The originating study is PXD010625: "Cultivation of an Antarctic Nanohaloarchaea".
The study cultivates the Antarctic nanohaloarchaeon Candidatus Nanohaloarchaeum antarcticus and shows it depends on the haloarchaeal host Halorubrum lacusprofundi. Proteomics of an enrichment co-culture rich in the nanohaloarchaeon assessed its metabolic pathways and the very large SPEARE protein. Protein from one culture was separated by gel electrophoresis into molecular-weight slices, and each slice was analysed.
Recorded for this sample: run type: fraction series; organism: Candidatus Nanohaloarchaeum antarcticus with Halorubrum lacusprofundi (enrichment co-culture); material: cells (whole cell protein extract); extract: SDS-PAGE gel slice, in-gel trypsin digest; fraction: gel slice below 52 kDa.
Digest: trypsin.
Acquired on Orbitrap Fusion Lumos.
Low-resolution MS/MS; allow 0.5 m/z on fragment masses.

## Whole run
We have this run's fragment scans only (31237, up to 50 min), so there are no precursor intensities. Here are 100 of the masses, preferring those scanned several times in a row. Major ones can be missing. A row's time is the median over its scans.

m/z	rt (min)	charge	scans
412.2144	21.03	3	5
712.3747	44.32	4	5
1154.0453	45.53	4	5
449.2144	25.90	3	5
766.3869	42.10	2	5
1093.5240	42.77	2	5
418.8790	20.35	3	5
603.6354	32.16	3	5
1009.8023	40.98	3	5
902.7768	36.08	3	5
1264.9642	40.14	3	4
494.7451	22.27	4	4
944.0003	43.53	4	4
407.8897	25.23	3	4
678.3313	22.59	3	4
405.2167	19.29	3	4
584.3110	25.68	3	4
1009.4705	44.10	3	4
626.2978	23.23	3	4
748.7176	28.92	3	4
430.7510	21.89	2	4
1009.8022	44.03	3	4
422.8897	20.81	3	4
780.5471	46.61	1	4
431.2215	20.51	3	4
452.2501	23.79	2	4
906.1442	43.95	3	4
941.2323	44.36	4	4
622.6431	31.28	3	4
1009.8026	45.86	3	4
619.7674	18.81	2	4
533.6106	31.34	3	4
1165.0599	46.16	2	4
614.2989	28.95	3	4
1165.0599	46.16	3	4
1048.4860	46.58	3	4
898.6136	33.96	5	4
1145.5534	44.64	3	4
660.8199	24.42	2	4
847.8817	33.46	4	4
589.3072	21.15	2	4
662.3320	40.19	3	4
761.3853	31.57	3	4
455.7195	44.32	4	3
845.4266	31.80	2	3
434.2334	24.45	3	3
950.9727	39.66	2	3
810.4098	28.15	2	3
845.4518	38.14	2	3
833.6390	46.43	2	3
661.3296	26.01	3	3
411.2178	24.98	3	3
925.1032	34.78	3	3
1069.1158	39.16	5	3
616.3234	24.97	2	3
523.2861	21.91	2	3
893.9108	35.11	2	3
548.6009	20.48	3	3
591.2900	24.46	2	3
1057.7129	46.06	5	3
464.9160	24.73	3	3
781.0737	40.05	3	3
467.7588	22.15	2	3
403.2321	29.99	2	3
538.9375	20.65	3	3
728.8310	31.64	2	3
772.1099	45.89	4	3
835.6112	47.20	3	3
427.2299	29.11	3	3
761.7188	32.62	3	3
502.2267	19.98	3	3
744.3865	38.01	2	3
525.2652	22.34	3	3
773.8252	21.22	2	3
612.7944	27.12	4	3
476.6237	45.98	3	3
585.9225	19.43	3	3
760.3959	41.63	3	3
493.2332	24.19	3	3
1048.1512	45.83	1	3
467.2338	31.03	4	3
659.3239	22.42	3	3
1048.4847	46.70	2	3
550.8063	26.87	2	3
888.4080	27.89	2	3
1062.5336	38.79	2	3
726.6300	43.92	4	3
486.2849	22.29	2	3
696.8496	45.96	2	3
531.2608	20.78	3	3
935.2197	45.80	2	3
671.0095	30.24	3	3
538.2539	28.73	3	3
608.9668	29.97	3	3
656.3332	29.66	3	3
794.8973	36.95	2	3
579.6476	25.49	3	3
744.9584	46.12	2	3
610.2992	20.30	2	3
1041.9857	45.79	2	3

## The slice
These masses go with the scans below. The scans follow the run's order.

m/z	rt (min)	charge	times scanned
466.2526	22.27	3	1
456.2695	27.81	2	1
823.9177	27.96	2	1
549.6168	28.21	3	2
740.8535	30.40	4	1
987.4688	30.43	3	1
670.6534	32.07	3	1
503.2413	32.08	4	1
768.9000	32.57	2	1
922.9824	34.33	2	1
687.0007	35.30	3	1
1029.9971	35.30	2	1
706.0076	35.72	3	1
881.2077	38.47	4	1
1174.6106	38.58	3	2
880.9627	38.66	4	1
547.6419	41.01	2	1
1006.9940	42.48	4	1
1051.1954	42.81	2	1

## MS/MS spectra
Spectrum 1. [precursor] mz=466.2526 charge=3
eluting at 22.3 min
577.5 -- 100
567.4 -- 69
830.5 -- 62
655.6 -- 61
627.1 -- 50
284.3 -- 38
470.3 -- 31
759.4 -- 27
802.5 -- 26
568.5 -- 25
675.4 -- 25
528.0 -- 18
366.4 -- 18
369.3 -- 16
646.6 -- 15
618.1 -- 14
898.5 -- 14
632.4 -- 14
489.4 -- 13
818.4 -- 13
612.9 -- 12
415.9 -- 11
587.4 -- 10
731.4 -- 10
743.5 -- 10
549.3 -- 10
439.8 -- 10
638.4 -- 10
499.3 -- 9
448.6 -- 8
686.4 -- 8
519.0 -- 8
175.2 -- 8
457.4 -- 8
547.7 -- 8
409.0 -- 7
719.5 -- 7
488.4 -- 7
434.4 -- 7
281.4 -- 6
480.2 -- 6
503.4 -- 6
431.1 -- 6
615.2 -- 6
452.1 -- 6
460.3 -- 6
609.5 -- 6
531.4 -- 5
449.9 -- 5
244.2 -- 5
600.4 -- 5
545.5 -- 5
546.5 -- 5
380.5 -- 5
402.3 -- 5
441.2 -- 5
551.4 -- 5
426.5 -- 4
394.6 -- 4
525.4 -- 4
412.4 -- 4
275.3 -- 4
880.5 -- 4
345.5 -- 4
Interpreted peaks:
- y1, 175.2
- y3, 369.3
- y4, 470.3
- y5, 567.4
- y5++, 284.3
- y6, 638.4
- y8, 898.5
- y9++, 528.0
- y10++, 577.5
- y11++, 627.1
- y12++, 655.6
- b3, 244.2
- b5, 499.3
- b7, 759.4
- b7++, 380.5
- b8, 830.5
- b8++, 415.9
- y5-H2O, 549.3
- y8-H2O, 880.5
- y11-H2O++, 618.1
- y12-H2O++, 646.6
- y5 isotope, 568.5
Sequence: SGVVRPYAPTGHR (0.99)

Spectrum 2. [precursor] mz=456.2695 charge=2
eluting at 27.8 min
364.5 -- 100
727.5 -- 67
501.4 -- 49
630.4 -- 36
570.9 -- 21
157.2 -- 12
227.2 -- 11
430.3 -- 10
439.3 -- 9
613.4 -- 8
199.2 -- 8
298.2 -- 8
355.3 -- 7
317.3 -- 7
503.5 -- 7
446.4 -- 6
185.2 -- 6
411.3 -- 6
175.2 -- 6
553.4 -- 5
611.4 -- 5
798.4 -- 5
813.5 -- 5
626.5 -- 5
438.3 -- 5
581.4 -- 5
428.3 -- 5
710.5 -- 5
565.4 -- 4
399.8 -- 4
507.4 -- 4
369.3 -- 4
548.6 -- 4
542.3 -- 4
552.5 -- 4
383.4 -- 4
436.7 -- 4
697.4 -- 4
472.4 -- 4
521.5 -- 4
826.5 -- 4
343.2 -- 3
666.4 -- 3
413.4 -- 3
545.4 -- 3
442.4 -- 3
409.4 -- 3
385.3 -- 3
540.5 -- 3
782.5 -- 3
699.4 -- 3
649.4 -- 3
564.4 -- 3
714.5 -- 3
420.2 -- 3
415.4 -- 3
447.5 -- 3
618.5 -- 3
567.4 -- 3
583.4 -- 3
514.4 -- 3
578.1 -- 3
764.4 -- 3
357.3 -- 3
Interpreted peaks:
- y1, 175.2
- y3, 317.3
- y4, 430.3
- y5, 501.4
- y6, 630.4
- y7, 727.5
- y7++, 364.5
- b2, 185.2
- b4, 411.3
- b7, 666.4
- y6-NH3, 613.4
- y7-NH3, 710.5
- a2 or y1-H2O, 157.2
Sequence: AIPEALAAR (0.95)

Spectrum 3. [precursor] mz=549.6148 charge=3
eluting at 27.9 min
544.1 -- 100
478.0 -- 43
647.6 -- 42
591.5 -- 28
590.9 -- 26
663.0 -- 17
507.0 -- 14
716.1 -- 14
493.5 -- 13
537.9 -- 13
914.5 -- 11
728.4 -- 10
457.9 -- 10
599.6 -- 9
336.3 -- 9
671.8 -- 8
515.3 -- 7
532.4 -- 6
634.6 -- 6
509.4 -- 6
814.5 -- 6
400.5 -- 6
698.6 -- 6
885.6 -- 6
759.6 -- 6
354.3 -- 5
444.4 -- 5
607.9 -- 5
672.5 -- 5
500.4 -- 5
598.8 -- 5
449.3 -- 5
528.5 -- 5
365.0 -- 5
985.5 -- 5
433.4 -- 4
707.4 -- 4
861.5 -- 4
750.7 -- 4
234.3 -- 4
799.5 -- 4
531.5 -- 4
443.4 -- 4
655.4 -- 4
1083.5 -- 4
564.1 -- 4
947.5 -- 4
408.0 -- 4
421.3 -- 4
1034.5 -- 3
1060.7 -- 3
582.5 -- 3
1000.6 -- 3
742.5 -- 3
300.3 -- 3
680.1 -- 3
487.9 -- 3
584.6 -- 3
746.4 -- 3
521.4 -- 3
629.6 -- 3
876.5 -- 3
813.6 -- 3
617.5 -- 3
Interpreted peaks:
- y5, 433.4
- y8, 861.5
- y9++, 509.4
- y10++, 590.9
- y11++, 647.6
- y12++, 716.1
- y13++, 759.6
- y13+++, 507.0
- b3, 354.3
- b9++, 607.9
- b11++, 671.8
- b3-H2O, 336.3
- b11-H2O++, 663.0
- y12+++ or b7-H2O++, 478.0
Sequence: ESHIYRWELAGASK (0.99)

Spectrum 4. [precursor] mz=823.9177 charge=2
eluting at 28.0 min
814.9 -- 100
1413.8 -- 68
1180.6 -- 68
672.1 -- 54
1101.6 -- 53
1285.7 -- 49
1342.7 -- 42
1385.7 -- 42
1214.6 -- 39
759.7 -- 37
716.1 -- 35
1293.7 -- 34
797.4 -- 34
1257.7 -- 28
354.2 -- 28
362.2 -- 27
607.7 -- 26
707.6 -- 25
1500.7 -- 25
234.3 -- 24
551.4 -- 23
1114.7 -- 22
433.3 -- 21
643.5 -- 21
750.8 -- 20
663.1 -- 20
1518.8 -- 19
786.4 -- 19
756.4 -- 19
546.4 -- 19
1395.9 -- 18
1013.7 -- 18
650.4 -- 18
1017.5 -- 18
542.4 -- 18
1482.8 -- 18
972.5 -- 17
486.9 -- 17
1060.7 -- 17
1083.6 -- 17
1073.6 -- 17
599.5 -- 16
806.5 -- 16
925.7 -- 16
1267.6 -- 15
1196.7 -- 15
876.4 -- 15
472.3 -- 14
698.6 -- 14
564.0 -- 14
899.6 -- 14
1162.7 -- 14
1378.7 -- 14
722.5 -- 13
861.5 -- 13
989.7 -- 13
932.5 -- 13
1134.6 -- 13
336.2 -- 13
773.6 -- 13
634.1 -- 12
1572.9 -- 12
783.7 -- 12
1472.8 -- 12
The same neutral mass as scan 3, at another charge and at about the same time. The peaks in common include scan 3's b3, b11++, y5, y8, y12++ and y13++.
Interpreted peaks:
- y2, 234.3
- y4, 362.2
- y5, 433.3
- y6, 546.4
- y8, 861.5
- y9, 1017.5
- y10, 1180.6
- y11, 1293.7
- y12++, 716.1
- y13++, 759.7
- b3, 354.2
- b6, 786.4
- b7, 972.5
- b7++, 486.9
- b8, 1101.6
- b8++, 551.4
- b9, 1214.6
- b10, 1285.7
- b10++, 643.5
- b11, 1342.7
- b11++, 672.1
- b12, 1413.8
- b13, 1500.7
- y10-H2O, 1162.7
- b3-H2O, 336.2
- b8-H2O, 1083.6
- b9-H2O, 1196.7
- b10-H2O, 1267.6
- b13-H2O, 1482.8
- a8, 1073.6
- a10, 1257.7
- parent-H2O++, 814.9
Sequence: ESHIYRWELAGASK (0.99)

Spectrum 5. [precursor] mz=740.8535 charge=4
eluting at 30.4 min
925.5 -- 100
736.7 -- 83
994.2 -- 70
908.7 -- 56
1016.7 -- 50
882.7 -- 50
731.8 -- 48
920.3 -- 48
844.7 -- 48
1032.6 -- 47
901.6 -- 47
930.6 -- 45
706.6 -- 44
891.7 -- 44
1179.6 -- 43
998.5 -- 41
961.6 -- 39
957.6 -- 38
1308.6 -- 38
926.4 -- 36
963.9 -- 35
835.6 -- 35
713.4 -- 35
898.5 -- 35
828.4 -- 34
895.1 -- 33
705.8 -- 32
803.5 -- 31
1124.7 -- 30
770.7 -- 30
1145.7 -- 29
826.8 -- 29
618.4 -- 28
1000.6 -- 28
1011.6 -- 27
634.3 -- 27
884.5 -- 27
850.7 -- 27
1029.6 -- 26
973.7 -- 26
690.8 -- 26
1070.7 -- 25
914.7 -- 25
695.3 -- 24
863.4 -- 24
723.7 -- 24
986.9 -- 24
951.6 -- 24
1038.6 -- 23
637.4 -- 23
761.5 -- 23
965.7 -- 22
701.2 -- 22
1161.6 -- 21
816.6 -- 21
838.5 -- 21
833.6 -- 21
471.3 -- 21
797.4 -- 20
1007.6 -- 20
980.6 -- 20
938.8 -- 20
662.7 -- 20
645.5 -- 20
Interpreted peaks:
- y5, 618.4
- y7, 803.5
- y9, 961.6
- y10, 1032.6
- y11, 1145.7
- y12++, 637.4
- y14++, 770.7
- y16++, 891.7
- y18++, 1016.7
- y20++, 1124.7
- b6, 713.4
- b7, 828.4
- b10, 1179.6
- b11, 1308.6
- b14++, 844.7
- b15++, 908.7
- b17++, 1000.6
- b23+++, 863.4
- y14-H2O++, 761.5
- y18-H2O++, 1007.6
- b9-H2O, 998.5
- b10-H2O, 1161.6
- b19-H2O++, 1070.7
- y13+++ or y4-H2O, 471.3
- parent-H2O++++, 736.7
Sequence: AIEDHFDTSYELEHQIAGTGKEDNLK (0.99)

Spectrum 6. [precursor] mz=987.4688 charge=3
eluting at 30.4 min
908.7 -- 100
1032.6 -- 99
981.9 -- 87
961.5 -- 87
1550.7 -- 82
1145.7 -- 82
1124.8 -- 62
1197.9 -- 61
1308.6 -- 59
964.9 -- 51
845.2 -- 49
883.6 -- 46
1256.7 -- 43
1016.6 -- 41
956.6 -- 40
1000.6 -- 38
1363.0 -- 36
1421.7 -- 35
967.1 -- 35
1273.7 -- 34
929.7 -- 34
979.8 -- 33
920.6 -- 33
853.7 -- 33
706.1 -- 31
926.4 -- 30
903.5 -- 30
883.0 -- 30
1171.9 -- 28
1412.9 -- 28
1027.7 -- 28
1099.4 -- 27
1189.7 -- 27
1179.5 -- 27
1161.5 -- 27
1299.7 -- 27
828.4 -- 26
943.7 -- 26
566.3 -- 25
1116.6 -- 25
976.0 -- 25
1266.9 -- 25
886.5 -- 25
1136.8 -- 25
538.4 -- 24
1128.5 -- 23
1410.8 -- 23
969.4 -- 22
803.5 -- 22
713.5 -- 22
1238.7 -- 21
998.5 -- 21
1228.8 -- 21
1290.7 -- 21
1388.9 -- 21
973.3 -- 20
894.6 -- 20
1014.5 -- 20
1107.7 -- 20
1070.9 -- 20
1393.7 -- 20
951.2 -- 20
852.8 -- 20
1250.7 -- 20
The same neutral mass as scan 5, at another charge and at about the same time. The peaks in common include that scan's b15++, b17++, y7, y9, y10, y11, y18++ and y20++.
Interpreted peaks:
- y7, 803.5
- y9, 961.5
- y10, 1032.6
- y11, 1145.7
- y12, 1273.7
- y13, 1410.8
- y13++, 706.1
- y17++, 973.3
- y18++, 1016.6
- y20++, 1124.8
- y21++, 1197.9
- y22++, 1266.9
- y24++, 1388.9
- y24+++, 926.4
- b5, 566.3
- b6, 713.5
- b7, 828.4
- b10, 1179.5
- b11, 1308.6
- b12, 1421.7
- b13, 1550.7
- b15++, 908.7
- b16++, 964.9
- b17++, 1000.6
- y8-H2O, 886.5
- y10-H2O, 1014.5
- b9-H2O, 998.5
- b10-H2O, 1161.5
- b11-H2O, 1290.7
- a5, 538.4
- a12 or y13-NH3, 1393.7
- parent-H2O+++, 981.9
Sequence: AIEDHFDTSYELEHQIAGTGKEDNLK (0.99)

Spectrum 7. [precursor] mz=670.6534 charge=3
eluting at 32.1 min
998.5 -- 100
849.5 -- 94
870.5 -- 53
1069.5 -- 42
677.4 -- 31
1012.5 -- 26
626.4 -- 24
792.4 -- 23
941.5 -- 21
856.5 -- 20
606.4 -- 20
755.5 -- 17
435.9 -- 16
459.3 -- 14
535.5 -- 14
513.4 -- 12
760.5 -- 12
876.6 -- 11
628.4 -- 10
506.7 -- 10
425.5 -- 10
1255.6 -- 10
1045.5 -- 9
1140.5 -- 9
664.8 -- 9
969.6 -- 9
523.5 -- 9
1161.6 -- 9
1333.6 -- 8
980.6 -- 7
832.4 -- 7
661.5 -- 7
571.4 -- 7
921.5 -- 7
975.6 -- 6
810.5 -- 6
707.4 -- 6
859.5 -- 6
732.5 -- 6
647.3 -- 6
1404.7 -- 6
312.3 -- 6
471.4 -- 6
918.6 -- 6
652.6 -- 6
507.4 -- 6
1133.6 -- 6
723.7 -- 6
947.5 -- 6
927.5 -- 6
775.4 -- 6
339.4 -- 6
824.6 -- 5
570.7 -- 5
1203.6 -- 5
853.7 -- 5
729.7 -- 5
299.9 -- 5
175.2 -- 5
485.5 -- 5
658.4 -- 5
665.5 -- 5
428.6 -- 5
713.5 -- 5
Interpreted peaks:
- y1, 175.2
- y2, 312.3
- y3, 459.3
- y4, 606.4
- y5, 677.4
- y5++, 339.4
- y6, 792.4
- y7, 849.5
- y7++, 425.5
- y8, 1012.5
- y8++, 506.7
- y9, 1069.5
- y9++, 535.5
- y10, 1140.5
- y11, 1255.6
- y11++, 628.4
- y15++, 856.5
- b5, 513.4
- b6, 626.4
- b7, 755.5
- b8, 870.5
- b8++, 435.9
- b9, 941.5
- b9++, 471.4
- b10, 998.5
- b11, 1161.6
- b13, 1333.6
- b14, 1404.7
- b17++, 918.6
- y6-NH3, 775.4
- y7-NH3, 832.4
- b10-H2O, 980.6
- b13-H2O++, 658.4
- parent-H2O+++, 664.8
Sequence: AARDVIEDAGYGDAFFHR (0.99)

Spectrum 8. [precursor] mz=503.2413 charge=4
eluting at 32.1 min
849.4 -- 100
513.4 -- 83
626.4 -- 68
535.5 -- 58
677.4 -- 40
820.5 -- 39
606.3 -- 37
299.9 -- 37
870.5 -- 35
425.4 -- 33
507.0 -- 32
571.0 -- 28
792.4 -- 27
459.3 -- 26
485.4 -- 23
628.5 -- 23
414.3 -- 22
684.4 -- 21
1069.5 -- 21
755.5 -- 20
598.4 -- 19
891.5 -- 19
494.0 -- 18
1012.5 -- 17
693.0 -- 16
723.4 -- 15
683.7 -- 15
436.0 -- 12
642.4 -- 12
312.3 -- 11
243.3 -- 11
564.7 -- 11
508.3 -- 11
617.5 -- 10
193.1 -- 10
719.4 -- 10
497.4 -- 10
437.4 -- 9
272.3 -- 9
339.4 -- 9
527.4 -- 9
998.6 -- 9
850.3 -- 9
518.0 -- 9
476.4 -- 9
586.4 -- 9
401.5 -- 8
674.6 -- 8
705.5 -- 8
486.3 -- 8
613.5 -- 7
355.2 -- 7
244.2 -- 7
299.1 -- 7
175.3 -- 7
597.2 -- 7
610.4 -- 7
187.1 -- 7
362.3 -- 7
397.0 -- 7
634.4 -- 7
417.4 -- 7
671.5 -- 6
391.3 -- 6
Same neutral mass as scan 7, at another charge and at about the same time. Shared peaks include that scan's y6, y7, y7++, y8, y8++, y9, y9++ and y11++.
Interpreted peaks:
- y1, 175.3
- y2, 312.3
- y3, 459.3
- y4, 606.3
- y5, 677.4
- y5++, 339.4
- y6, 792.4
- y6++, 397.0
- y7, 849.4
- y7++, 425.4
- y8, 1012.5
- y8++, 507.0
- y9, 1069.5
- y9++, 535.5
- y10++, 571.0
- y11++, 628.5
- y12++, 693.0
- b4, 414.3
- b5, 513.4
- b6, 626.4
- b7, 755.5
- b8, 870.5
- b8++, 436.0
- b10, 998.6
- a5, 485.4
- a6, 598.4
- y7 isotope, 850.3
Sequence: AARDVIEDAGYGDAFFHR (0.99)

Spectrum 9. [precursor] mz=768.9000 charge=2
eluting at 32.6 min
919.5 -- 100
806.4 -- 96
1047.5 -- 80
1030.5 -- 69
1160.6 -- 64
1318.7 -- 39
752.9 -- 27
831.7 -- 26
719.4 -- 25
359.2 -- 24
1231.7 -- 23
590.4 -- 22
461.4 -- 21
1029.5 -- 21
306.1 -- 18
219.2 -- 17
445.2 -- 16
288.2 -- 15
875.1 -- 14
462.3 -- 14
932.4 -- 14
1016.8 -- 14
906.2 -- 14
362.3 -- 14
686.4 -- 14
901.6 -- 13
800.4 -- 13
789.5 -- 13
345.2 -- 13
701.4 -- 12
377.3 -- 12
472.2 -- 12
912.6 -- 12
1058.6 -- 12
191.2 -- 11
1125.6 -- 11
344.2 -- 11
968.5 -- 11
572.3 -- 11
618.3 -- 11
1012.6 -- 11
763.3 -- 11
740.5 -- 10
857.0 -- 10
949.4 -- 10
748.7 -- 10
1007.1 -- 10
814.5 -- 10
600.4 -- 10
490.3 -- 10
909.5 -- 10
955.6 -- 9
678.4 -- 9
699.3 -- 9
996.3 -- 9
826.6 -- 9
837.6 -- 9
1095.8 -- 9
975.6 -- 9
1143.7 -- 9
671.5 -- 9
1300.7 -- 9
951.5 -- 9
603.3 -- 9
Interpreted peaks:
- y3, 362.3
- y4, 461.4
- y5, 590.4
- y6, 719.4
- y7, 806.4
- y8, 919.5
- y9, 1047.5
- y10, 1160.6
- y11, 1231.7
- y12, 1318.7
- b2, 219.2
- b3, 306.1
- b4, 377.3
- b5, 490.3
- b6, 618.3
- y3-H2O, 344.2
- y6-H2O, 701.4
- y7-NH3, 789.5
- y8-H2O, 901.6
- y9-NH3, 1030.5
- y10-NH3, 1143.7
- y12-H2O, 1300.7
- b3-H2O, 288.2
- b4-H2O, 359.2
- b5-H2O, 472.2
- b6-H2O, 600.4
- b8-H2O, 800.4
- b10-H2O, 1058.6
- a2, 191.2
Sequence: FASALQLSEEVQSK (0.99)

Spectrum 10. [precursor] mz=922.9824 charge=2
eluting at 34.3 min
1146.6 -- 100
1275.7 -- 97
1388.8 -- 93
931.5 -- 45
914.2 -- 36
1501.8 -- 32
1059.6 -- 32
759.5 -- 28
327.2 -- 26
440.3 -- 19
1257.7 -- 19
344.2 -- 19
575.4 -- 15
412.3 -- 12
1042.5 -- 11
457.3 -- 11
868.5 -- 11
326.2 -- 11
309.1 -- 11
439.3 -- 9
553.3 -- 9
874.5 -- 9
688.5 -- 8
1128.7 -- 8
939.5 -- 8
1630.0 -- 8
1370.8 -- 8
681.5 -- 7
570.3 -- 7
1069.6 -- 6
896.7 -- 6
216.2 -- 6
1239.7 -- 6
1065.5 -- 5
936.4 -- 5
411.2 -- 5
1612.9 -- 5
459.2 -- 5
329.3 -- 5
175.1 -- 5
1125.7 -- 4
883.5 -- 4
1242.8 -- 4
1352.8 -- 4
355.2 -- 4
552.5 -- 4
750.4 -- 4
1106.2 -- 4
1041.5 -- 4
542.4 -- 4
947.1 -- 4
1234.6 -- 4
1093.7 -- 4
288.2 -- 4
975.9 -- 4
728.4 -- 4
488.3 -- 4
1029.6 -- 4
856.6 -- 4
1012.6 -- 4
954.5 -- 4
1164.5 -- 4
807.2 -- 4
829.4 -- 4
Interpreted peaks:
- y1, 175.1
- y2, 288.2
- y4, 488.3
- y5, 575.4
- y6, 688.5
- y7, 759.5
- y8, 874.5
- y9, 931.5
- y10, 1059.6
- y11, 1146.6
- y12, 1275.7
- y13, 1388.8
- y14, 1501.8
- y15, 1630.0
- b2, 216.2
- b3, 344.2
- b4, 457.3
- b5, 570.3
- y8-H2O, 856.6
- y10-H2O, 1041.5
- y10-NH3, 1042.5
- y11-H2O, 1128.7
- y12-H2O, 1257.7
- y13-H2O, 1370.8
- y15-NH3, 1612.9
- b3-H2O, 326.2
- b3-NH3, 327.2
- b4-H2O, 439.3
- b4-NH3, 440.3
- b5-H2O, 552.5
- b5-NH3, 553.3
- b6-H2O, 681.5
- b9-NH3, 954.5
- b10-NH3, 1069.6
- a5, 542.4
- parent-H2O++, 914.2
Sequence: QSQILESQGDAISTVLR (0.90)

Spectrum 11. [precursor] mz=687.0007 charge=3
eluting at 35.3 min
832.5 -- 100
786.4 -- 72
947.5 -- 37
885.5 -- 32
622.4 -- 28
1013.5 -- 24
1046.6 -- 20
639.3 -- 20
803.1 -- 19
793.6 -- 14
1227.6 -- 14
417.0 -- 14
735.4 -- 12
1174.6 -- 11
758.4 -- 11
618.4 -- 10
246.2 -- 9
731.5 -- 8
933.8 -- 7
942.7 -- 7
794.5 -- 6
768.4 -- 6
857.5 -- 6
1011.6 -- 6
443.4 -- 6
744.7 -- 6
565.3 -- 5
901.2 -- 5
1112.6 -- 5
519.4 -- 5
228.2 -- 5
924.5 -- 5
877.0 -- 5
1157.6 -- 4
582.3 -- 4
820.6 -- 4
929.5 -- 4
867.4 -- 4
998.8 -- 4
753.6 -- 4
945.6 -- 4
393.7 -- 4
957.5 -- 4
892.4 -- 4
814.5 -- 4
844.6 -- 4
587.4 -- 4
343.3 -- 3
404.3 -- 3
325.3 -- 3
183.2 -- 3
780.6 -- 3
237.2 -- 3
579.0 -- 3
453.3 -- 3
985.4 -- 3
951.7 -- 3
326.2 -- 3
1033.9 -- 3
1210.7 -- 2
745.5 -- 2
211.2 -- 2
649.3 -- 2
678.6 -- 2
Interpreted peaks:
- y2, 246.2
- y5, 565.3
- y6, 622.4
- y7, 735.4
- y8, 832.5
- y8++, 417.0
- y9, 947.5
- y10, 1046.6
- y11, 1174.6
- b2, 237.2
- b4, 453.3
- b5, 582.3
- b6, 639.3
- b7, 786.4
- b7++, 393.7
- b8, 885.5
- b9, 1013.5
- b10, 1112.6
- b11, 1227.6
- y2-H2O, 228.2
- y3-H2O, 343.3
- y8-H2O, 814.5
- y9-H2O, 929.5
- y11-NH3, 1157.6
- b7-H2O, 768.4
- b8-H2O, 867.4
- a7, 758.4
- a8, 857.5
Sequence: HVTDEGFVQVDPLGGFDAR (0.99)

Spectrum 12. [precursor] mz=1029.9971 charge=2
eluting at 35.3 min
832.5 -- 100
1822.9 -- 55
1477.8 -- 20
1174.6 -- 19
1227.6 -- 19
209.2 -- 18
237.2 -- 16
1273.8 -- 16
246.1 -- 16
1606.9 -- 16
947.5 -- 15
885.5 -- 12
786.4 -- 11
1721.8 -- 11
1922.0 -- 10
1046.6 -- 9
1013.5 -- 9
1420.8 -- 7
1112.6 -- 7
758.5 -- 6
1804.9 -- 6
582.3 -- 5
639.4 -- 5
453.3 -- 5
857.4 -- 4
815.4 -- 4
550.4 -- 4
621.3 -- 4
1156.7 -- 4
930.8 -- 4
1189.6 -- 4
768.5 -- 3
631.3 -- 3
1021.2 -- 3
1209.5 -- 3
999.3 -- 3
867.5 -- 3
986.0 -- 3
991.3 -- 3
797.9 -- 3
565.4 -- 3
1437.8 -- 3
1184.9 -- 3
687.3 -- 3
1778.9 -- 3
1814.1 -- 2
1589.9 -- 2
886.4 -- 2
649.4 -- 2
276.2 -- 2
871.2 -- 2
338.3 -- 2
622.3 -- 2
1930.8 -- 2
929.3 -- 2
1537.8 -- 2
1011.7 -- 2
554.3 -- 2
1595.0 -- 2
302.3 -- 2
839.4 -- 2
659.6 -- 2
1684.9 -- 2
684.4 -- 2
Same neutral mass as scan 11, at another charge and at about the same time. Shared peaks include scan 11's b11, y2, y5, y6, y8, y9, y10 and y11.
Interpreted peaks:
- y2, 246.1
- y5, 565.4
- y6, 622.3
- y8, 832.5
- y9, 947.5
- y10, 1046.6
- y11, 1174.6
- y12, 1273.8
- y14, 1477.8
- y15, 1606.9
- y16, 1721.8
- y17, 1822.9
- y18, 1922.0
- b2, 237.2
- b3, 338.3
- b4, 453.3
- b5, 582.3
- b6, 639.4
- b7, 786.4
- b8, 885.5
- b9, 1013.5
- b10, 1112.6
- b11, 1227.6
- b13, 1437.8
- y8-NH3, 815.4
- y11-H2O, 1156.7
- y15-NH3, 1589.9
- y17-H2O, 1804.9
- b6-H2O, 621.3
- b7-H2O, 768.5
- b8-H2O, 867.5
- b11-H2O, 1209.5
- a2, 209.2
- a5, 554.3
- a7, 758.5
- a8, 857.4
- parent-H2O++, 1021.2
- b8 isotope, 886.4
Sequence: HVTDEGFVQVDPLGGFDAR (0.99)

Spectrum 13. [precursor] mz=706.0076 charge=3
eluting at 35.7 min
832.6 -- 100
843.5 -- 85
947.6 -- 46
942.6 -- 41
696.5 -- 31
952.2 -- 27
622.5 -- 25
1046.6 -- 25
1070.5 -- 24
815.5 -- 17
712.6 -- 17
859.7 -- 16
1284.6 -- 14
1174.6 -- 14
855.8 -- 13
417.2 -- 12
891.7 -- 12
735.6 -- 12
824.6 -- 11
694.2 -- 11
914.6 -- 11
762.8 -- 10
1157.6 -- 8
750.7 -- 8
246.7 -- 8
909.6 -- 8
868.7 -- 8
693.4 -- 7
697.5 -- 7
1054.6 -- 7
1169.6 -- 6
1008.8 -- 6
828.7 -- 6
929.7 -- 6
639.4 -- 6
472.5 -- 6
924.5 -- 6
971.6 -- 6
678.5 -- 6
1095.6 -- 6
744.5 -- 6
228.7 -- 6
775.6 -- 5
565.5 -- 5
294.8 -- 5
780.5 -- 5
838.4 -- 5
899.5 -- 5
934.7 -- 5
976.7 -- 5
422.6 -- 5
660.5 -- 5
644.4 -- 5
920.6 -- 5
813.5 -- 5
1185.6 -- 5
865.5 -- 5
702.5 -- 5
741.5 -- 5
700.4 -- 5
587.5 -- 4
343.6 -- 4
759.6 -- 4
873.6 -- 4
Interpreted peaks:
- y5, 565.5
- y6, 622.5
- y7, 735.6
- y8, 832.6
- y8++, 417.2
- y9, 947.6
- y10, 1046.6
- y11, 1174.6
- b5, 639.4
- b6, 696.5
- b7, 843.5
- b8, 942.6
- b9, 1070.5
- b10, 1169.6
- b11, 1284.6
- b18++, 971.6
- y11-NH3, 1157.6
- b8-H2O, 924.5
- a8, 914.6
- y8-NH3 or a7, 815.5
- b6 isotope, 697.5
Sequence: [+57.0215]-HVTDEGFVQVDPLGGFDAR (0.40); alternatively H[+57.0215]VTDEGFVQVDPLGGFDAR (0.20); alternatively HVTD[+57.0215]EGFVQVDPLGGFDAR (0.10); alternatively HVTDE[+57.0215]GFVQVDPLGGFDAR (0.05)
Positional isomers that this scan does not fully resolve.

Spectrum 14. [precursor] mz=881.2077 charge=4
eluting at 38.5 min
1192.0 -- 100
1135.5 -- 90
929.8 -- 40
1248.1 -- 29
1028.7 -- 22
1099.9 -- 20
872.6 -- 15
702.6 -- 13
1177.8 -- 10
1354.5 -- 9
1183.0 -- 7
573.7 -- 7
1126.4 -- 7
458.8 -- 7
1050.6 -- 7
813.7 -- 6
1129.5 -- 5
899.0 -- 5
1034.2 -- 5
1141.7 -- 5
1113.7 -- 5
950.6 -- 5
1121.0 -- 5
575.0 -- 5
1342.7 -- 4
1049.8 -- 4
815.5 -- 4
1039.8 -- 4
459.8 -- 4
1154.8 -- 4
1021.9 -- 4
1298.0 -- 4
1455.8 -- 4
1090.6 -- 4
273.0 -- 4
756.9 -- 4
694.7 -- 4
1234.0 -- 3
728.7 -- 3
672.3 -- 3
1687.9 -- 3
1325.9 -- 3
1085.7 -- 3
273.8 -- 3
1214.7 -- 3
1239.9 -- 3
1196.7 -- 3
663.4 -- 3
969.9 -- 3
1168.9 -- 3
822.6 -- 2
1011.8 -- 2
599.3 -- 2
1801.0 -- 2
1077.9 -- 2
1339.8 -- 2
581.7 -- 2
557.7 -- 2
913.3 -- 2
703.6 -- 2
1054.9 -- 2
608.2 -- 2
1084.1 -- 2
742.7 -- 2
Interpreted peaks:
- y6, 702.6
- y7, 815.5
- y8, 872.6
- y9, 929.8
- y10, 1028.7
- y11, 1141.7
- y21++, 1034.2
- y23++, 1154.8
- b5, 581.7
- b7, 822.6
- b8, 950.6
- b9, 1113.7
- b10, 1214.7
- b12, 1455.8
- b12++, 728.7
- b19++, 1049.8
- b23++, 1248.1
- b26++, 1354.5
- a9, 1085.7
- y6 isotope, 703.6
Sequence: NITDHIQQYTQIGGARPFGVALIVGGIEN[+0.9840]GEPR (0.85)

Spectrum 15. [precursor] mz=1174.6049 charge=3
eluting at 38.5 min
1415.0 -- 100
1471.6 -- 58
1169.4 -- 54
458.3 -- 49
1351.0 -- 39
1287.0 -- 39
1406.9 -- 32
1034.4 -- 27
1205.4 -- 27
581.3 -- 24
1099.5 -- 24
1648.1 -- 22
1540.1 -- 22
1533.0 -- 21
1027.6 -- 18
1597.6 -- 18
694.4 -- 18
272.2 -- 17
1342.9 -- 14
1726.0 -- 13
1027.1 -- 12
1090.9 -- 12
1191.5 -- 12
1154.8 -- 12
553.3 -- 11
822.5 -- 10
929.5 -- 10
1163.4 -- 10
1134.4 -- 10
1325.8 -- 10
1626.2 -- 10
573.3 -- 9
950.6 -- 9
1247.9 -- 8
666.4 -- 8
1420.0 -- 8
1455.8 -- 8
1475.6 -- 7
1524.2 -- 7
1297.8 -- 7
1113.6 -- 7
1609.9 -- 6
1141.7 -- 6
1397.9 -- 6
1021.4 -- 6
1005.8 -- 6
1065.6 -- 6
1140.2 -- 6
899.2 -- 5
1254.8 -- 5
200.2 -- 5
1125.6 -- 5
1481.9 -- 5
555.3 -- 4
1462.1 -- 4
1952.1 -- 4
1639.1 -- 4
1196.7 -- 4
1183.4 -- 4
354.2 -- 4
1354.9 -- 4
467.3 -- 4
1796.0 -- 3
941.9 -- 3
Same neutral mass as scan 14, at another charge and at about the same time. Recurring here: that scan's b8, b9, b12, b23++, y9, y11, y21++ and y23++.
Interpreted peaks:
- y2, 272.2
- y4, 458.3
- y5, 573.3
- y9, 929.5
- y11, 1141.7
- y12, 1254.8
- y13, 1325.8
- y15, 1481.9
- y17, 1726.0
- y18++, 941.9
- y20++, 1005.8
- y21++, 1034.4
- y22++, 1090.9
- y23++, 1154.8
- y24++, 1205.4
- y25++, 1287.0
- y26++, 1351.0
- y27++, 1415.0
- y28++, 1471.6
- y29++, 1540.1
- y29+++, 1027.1
- y30++, 1597.6
- y30+++, 1065.6
- y31++, 1648.1
- b5, 581.3
- b6, 694.4
- b7, 822.5
- b8, 950.6
- b9, 1113.6
- b12, 1455.8
- b16++, 899.2
- b21++, 1134.4
- b22++, 1191.5
- b23++, 1247.9
- b28++, 1475.6
- b29++, 1533.0
- b31++, 1626.2
- y5-H2O, 555.3
- y31-H2O++, 1639.1
- b21-H2O++, 1125.6
- a2, 200.2
- a5, 553.3
- a6, 666.4
Sequence: NITDHIQQYTQIGGARPFGVALIVGGIEN[+0.9840]GEPR (0.98)

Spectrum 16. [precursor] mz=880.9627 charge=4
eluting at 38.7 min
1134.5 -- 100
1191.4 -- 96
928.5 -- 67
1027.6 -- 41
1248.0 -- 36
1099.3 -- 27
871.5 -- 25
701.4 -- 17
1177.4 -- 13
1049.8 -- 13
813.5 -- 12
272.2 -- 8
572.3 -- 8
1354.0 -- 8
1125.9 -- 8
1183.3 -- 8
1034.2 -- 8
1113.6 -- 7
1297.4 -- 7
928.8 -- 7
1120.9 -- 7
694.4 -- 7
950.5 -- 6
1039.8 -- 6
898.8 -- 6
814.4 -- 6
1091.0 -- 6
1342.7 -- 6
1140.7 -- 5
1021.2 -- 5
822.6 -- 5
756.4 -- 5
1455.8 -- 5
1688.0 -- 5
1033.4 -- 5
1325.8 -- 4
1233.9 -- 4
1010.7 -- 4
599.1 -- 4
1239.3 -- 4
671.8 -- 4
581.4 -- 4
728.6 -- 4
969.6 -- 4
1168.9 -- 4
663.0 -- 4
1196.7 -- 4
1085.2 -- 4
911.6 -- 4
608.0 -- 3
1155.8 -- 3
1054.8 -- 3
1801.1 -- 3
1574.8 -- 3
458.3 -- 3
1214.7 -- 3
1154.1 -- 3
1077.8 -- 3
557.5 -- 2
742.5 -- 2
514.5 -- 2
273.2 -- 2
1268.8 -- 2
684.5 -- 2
Relative to scan 15, the neutral mass is about 0.97 Da lighter. The peaks in common include that scan's b8, b9, b12, b21++, b22++, b23++, y2 and y4.
Interpreted peaks:
- y2, 272.2
- y4, 458.3
- y5, 572.3
- y6, 701.4
- y8, 871.5
- y9, 928.5
- y10, 1027.6
- y10++, 514.5
- y11, 1140.7
- y23++, 1154.1
- b5, 581.4
- b6, 694.4
- b7, 822.6
- b8, 950.5
- b9, 1113.6
- b9++, 557.5
- b10, 1214.7
- b10++, 608.0
- b11, 1342.7
- b12, 1455.8
- b12++, 728.6
- b18++, 1021.2
- b19++, 1049.8
- b20++, 1099.3
- b21++, 1134.5
- b22++, 1191.4
- b23++, 1248.0
- b24++, 1297.4
- b26++, 1354.0
- y9-NH3, 911.6
Sequence: NITDHIQQYTQIGGARPFGVALIVGGIENGEPR (0.99)

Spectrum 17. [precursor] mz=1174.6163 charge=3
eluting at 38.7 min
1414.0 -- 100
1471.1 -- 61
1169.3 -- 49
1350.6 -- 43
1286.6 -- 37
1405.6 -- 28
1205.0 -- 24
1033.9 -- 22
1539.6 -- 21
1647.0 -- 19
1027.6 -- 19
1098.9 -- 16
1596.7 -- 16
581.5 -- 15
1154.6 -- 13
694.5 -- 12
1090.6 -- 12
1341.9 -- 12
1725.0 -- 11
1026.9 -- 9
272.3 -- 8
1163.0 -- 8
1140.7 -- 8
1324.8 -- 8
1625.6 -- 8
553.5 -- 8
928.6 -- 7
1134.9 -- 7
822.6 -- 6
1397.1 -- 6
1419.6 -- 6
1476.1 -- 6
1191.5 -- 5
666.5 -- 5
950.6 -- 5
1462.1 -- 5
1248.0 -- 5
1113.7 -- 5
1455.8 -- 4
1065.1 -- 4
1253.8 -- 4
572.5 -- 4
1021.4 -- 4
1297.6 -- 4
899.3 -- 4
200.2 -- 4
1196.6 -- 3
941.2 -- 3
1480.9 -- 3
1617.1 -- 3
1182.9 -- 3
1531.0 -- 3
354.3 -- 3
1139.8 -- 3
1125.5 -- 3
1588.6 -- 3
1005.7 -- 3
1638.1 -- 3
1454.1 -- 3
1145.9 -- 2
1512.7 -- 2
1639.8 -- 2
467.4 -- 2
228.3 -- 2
Interpreted peaks:
- y2, 272.3
- y5, 572.5
- y9, 928.6
- y10, 1027.6
- y11, 1140.7
- y12, 1253.8
- y13, 1324.8
- y15, 1480.9
- y17, 1725.0
- y21++, 1033.9
- y23++, 1154.6
- y24++, 1205.0
- y25++, 1286.6
- y26++, 1350.6
- y27++, 1414.0
- y28++, 1471.1
- y29++, 1539.6
- y29+++, 1026.9
- y30++, 1596.7
- b2, 228.3
- b5, 581.5
- b6, 694.5
- b7, 822.6
- b8, 950.6
- b9, 1113.7
- b12, 1455.8
- b16++, 899.3
- b21++, 1134.9
- b23++, 1248.0
- b31++, 1625.6
- y27-H2O++, 1405.6
- y28-H2O++, 1462.1
- b10-H2O, 1196.6
- a2, 200.2
- a5, 553.5
- a6, 666.5
- y31+++ or b20++, 1098.9
Sequence: NITDHIQQYTQIGGARPFGVALIVGGIENGEPR isolated at M+1 (0.99)

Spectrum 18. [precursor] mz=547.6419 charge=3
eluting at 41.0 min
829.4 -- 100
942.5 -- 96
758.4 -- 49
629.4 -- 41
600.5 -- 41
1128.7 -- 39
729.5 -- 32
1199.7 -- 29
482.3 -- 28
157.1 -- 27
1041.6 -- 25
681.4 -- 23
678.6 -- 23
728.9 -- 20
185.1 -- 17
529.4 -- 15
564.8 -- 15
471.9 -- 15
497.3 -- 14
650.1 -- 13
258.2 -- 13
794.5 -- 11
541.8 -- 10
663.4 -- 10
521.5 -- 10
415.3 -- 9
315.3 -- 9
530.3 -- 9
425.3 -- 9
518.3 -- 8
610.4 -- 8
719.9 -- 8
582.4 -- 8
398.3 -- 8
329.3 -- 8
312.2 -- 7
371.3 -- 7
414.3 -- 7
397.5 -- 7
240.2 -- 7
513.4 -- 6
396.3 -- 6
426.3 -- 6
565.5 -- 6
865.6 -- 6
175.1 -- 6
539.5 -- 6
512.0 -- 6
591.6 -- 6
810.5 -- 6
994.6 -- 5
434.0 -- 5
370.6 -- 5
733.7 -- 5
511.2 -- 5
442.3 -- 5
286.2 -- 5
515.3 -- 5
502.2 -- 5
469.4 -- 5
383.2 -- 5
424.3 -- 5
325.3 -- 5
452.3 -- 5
Interpreted peaks:
- y1, 175.1
- y2, 312.2
- y3, 425.3
- y4, 482.3
- y5, 629.4
- y6, 758.4
- y7, 829.4
- y7++, 415.3
- y8, 942.5
- y8++, 471.9
- y9, 1041.6
- y9++, 521.5
- y10, 1128.7
- y10++, 564.8
- y11, 1199.7
- y11++, 600.5
- y12++, 650.1
- y13++, 678.6
- y14++, 728.9
- b2, 185.1
- b3, 286.2
- b5, 442.3
- b6, 513.4
- y14-H2O++, 719.9
- b4-H2O, 325.3
- b5-H2O, 424.3
- b7-H2O, 582.4
- b8-H2O, 681.4
- b9-H2O, 794.5
- b10-H2O, 865.6
- b11-H2O, 994.6
- a3, 258.2
- a5, 414.3
- a2 or y1-H2O, 157.1
- parent-H2O+++, 541.8
Sequence: ALTGVASVLAEFGLHR (0.99)

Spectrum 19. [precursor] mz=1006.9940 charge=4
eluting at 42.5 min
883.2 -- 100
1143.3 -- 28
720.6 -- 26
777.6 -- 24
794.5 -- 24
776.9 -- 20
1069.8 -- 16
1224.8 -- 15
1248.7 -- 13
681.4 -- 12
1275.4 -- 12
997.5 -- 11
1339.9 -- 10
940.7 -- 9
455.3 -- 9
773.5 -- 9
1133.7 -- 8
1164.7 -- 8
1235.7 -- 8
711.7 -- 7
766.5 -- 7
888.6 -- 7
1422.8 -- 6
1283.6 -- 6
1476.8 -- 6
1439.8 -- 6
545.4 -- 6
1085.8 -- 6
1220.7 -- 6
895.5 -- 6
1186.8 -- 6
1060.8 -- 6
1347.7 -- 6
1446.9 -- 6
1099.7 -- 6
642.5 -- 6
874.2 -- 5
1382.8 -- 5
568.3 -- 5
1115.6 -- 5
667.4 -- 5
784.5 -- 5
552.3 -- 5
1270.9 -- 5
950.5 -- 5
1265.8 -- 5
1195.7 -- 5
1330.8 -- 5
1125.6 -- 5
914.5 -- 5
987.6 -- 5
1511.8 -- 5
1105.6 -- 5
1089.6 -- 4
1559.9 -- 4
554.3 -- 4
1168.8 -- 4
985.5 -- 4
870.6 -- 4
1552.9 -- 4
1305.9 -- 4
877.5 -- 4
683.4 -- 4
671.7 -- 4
Interpreted peaks:
- y4, 545.4
- y6, 773.5
- y7, 888.6
- y12, 1439.8
- y12++, 720.6
- y13, 1552.9
- y13++, 776.9
- y15++, 883.2
- y16++, 940.7
- y18++, 1069.8
- y19++, 1143.3
- y20++, 1224.8
- y21++, 1275.4
- y22++, 1339.9
- b5, 552.3
- b6, 681.4
- b7, 794.5
- b10, 1133.7
- b11, 1248.7
- b12, 1347.7
- b13, 1476.8
- y7-H2O, 870.6
- y9-NH3, 1099.7
- y12-NH3, 1422.8
- b14-H2O, 1559.9
- a7, 766.5
- a11, 1220.7
Sequence: LHSTLELPLEDVETYFEEDPDLPPEIDDIDITRR (0.99)

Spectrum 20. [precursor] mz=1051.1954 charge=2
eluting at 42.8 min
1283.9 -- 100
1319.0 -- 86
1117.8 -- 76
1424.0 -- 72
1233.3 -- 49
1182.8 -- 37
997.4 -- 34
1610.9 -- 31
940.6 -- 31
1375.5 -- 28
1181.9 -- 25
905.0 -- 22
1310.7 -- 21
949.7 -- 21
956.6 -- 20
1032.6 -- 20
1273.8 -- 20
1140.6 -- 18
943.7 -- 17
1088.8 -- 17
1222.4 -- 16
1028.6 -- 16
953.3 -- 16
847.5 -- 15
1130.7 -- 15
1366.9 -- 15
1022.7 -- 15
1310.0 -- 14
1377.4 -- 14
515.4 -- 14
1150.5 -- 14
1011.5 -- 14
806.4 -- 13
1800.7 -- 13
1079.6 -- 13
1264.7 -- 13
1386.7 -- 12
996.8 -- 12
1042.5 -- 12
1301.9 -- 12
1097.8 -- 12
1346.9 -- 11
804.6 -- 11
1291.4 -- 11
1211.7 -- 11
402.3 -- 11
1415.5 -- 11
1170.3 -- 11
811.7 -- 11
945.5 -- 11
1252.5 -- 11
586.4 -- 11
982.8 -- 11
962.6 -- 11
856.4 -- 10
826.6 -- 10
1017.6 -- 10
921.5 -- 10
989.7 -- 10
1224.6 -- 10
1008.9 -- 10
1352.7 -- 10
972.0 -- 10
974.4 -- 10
Interpreted peaks: no assignments
Sequence: unidentified

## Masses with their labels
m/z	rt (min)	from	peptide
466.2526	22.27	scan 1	SGVVRPYAPTGHR
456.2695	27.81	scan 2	AIPEALAAR
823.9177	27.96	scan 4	ESHIYRWELAGASK
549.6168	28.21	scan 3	ESHIYRWELAGASK
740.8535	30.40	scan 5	AIEDHFDTSYELEHQIAGTGKEDNLK
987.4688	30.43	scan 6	AIEDHFDTSYELEHQIAGTGKEDNLK
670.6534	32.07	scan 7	AARDVIEDAGYGDAFFHR
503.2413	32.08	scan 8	AARDVIEDAGYGDAFFHR
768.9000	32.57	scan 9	FASALQLSEEVQSK
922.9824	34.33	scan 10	QSQILESQGDAISTVLR
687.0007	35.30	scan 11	HVTDEGFVQVDPLGGFDAR
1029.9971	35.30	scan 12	HVTDEGFVQVDPLGGFDAR
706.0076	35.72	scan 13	[+57.0215]-HVTDEGFVQVDPLGGFDAR (only a guess)
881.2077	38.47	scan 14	NITDHIQQYTQIGGARPFGVALIVGGIEN[+0.9840]GEPR
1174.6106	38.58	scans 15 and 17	NITDHIQQYTQIGGARPFGVALIVGGIENGEPR isolated at M+1
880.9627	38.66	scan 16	NITDHIQQYTQIGGARPFGVALIVGGIENGEPR
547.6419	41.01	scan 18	ALTGVASVLAEFGLHR
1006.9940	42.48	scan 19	LHSTLELPLEDVETYFEEDPDLPPEIDDIDITRR
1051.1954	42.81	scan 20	unassigned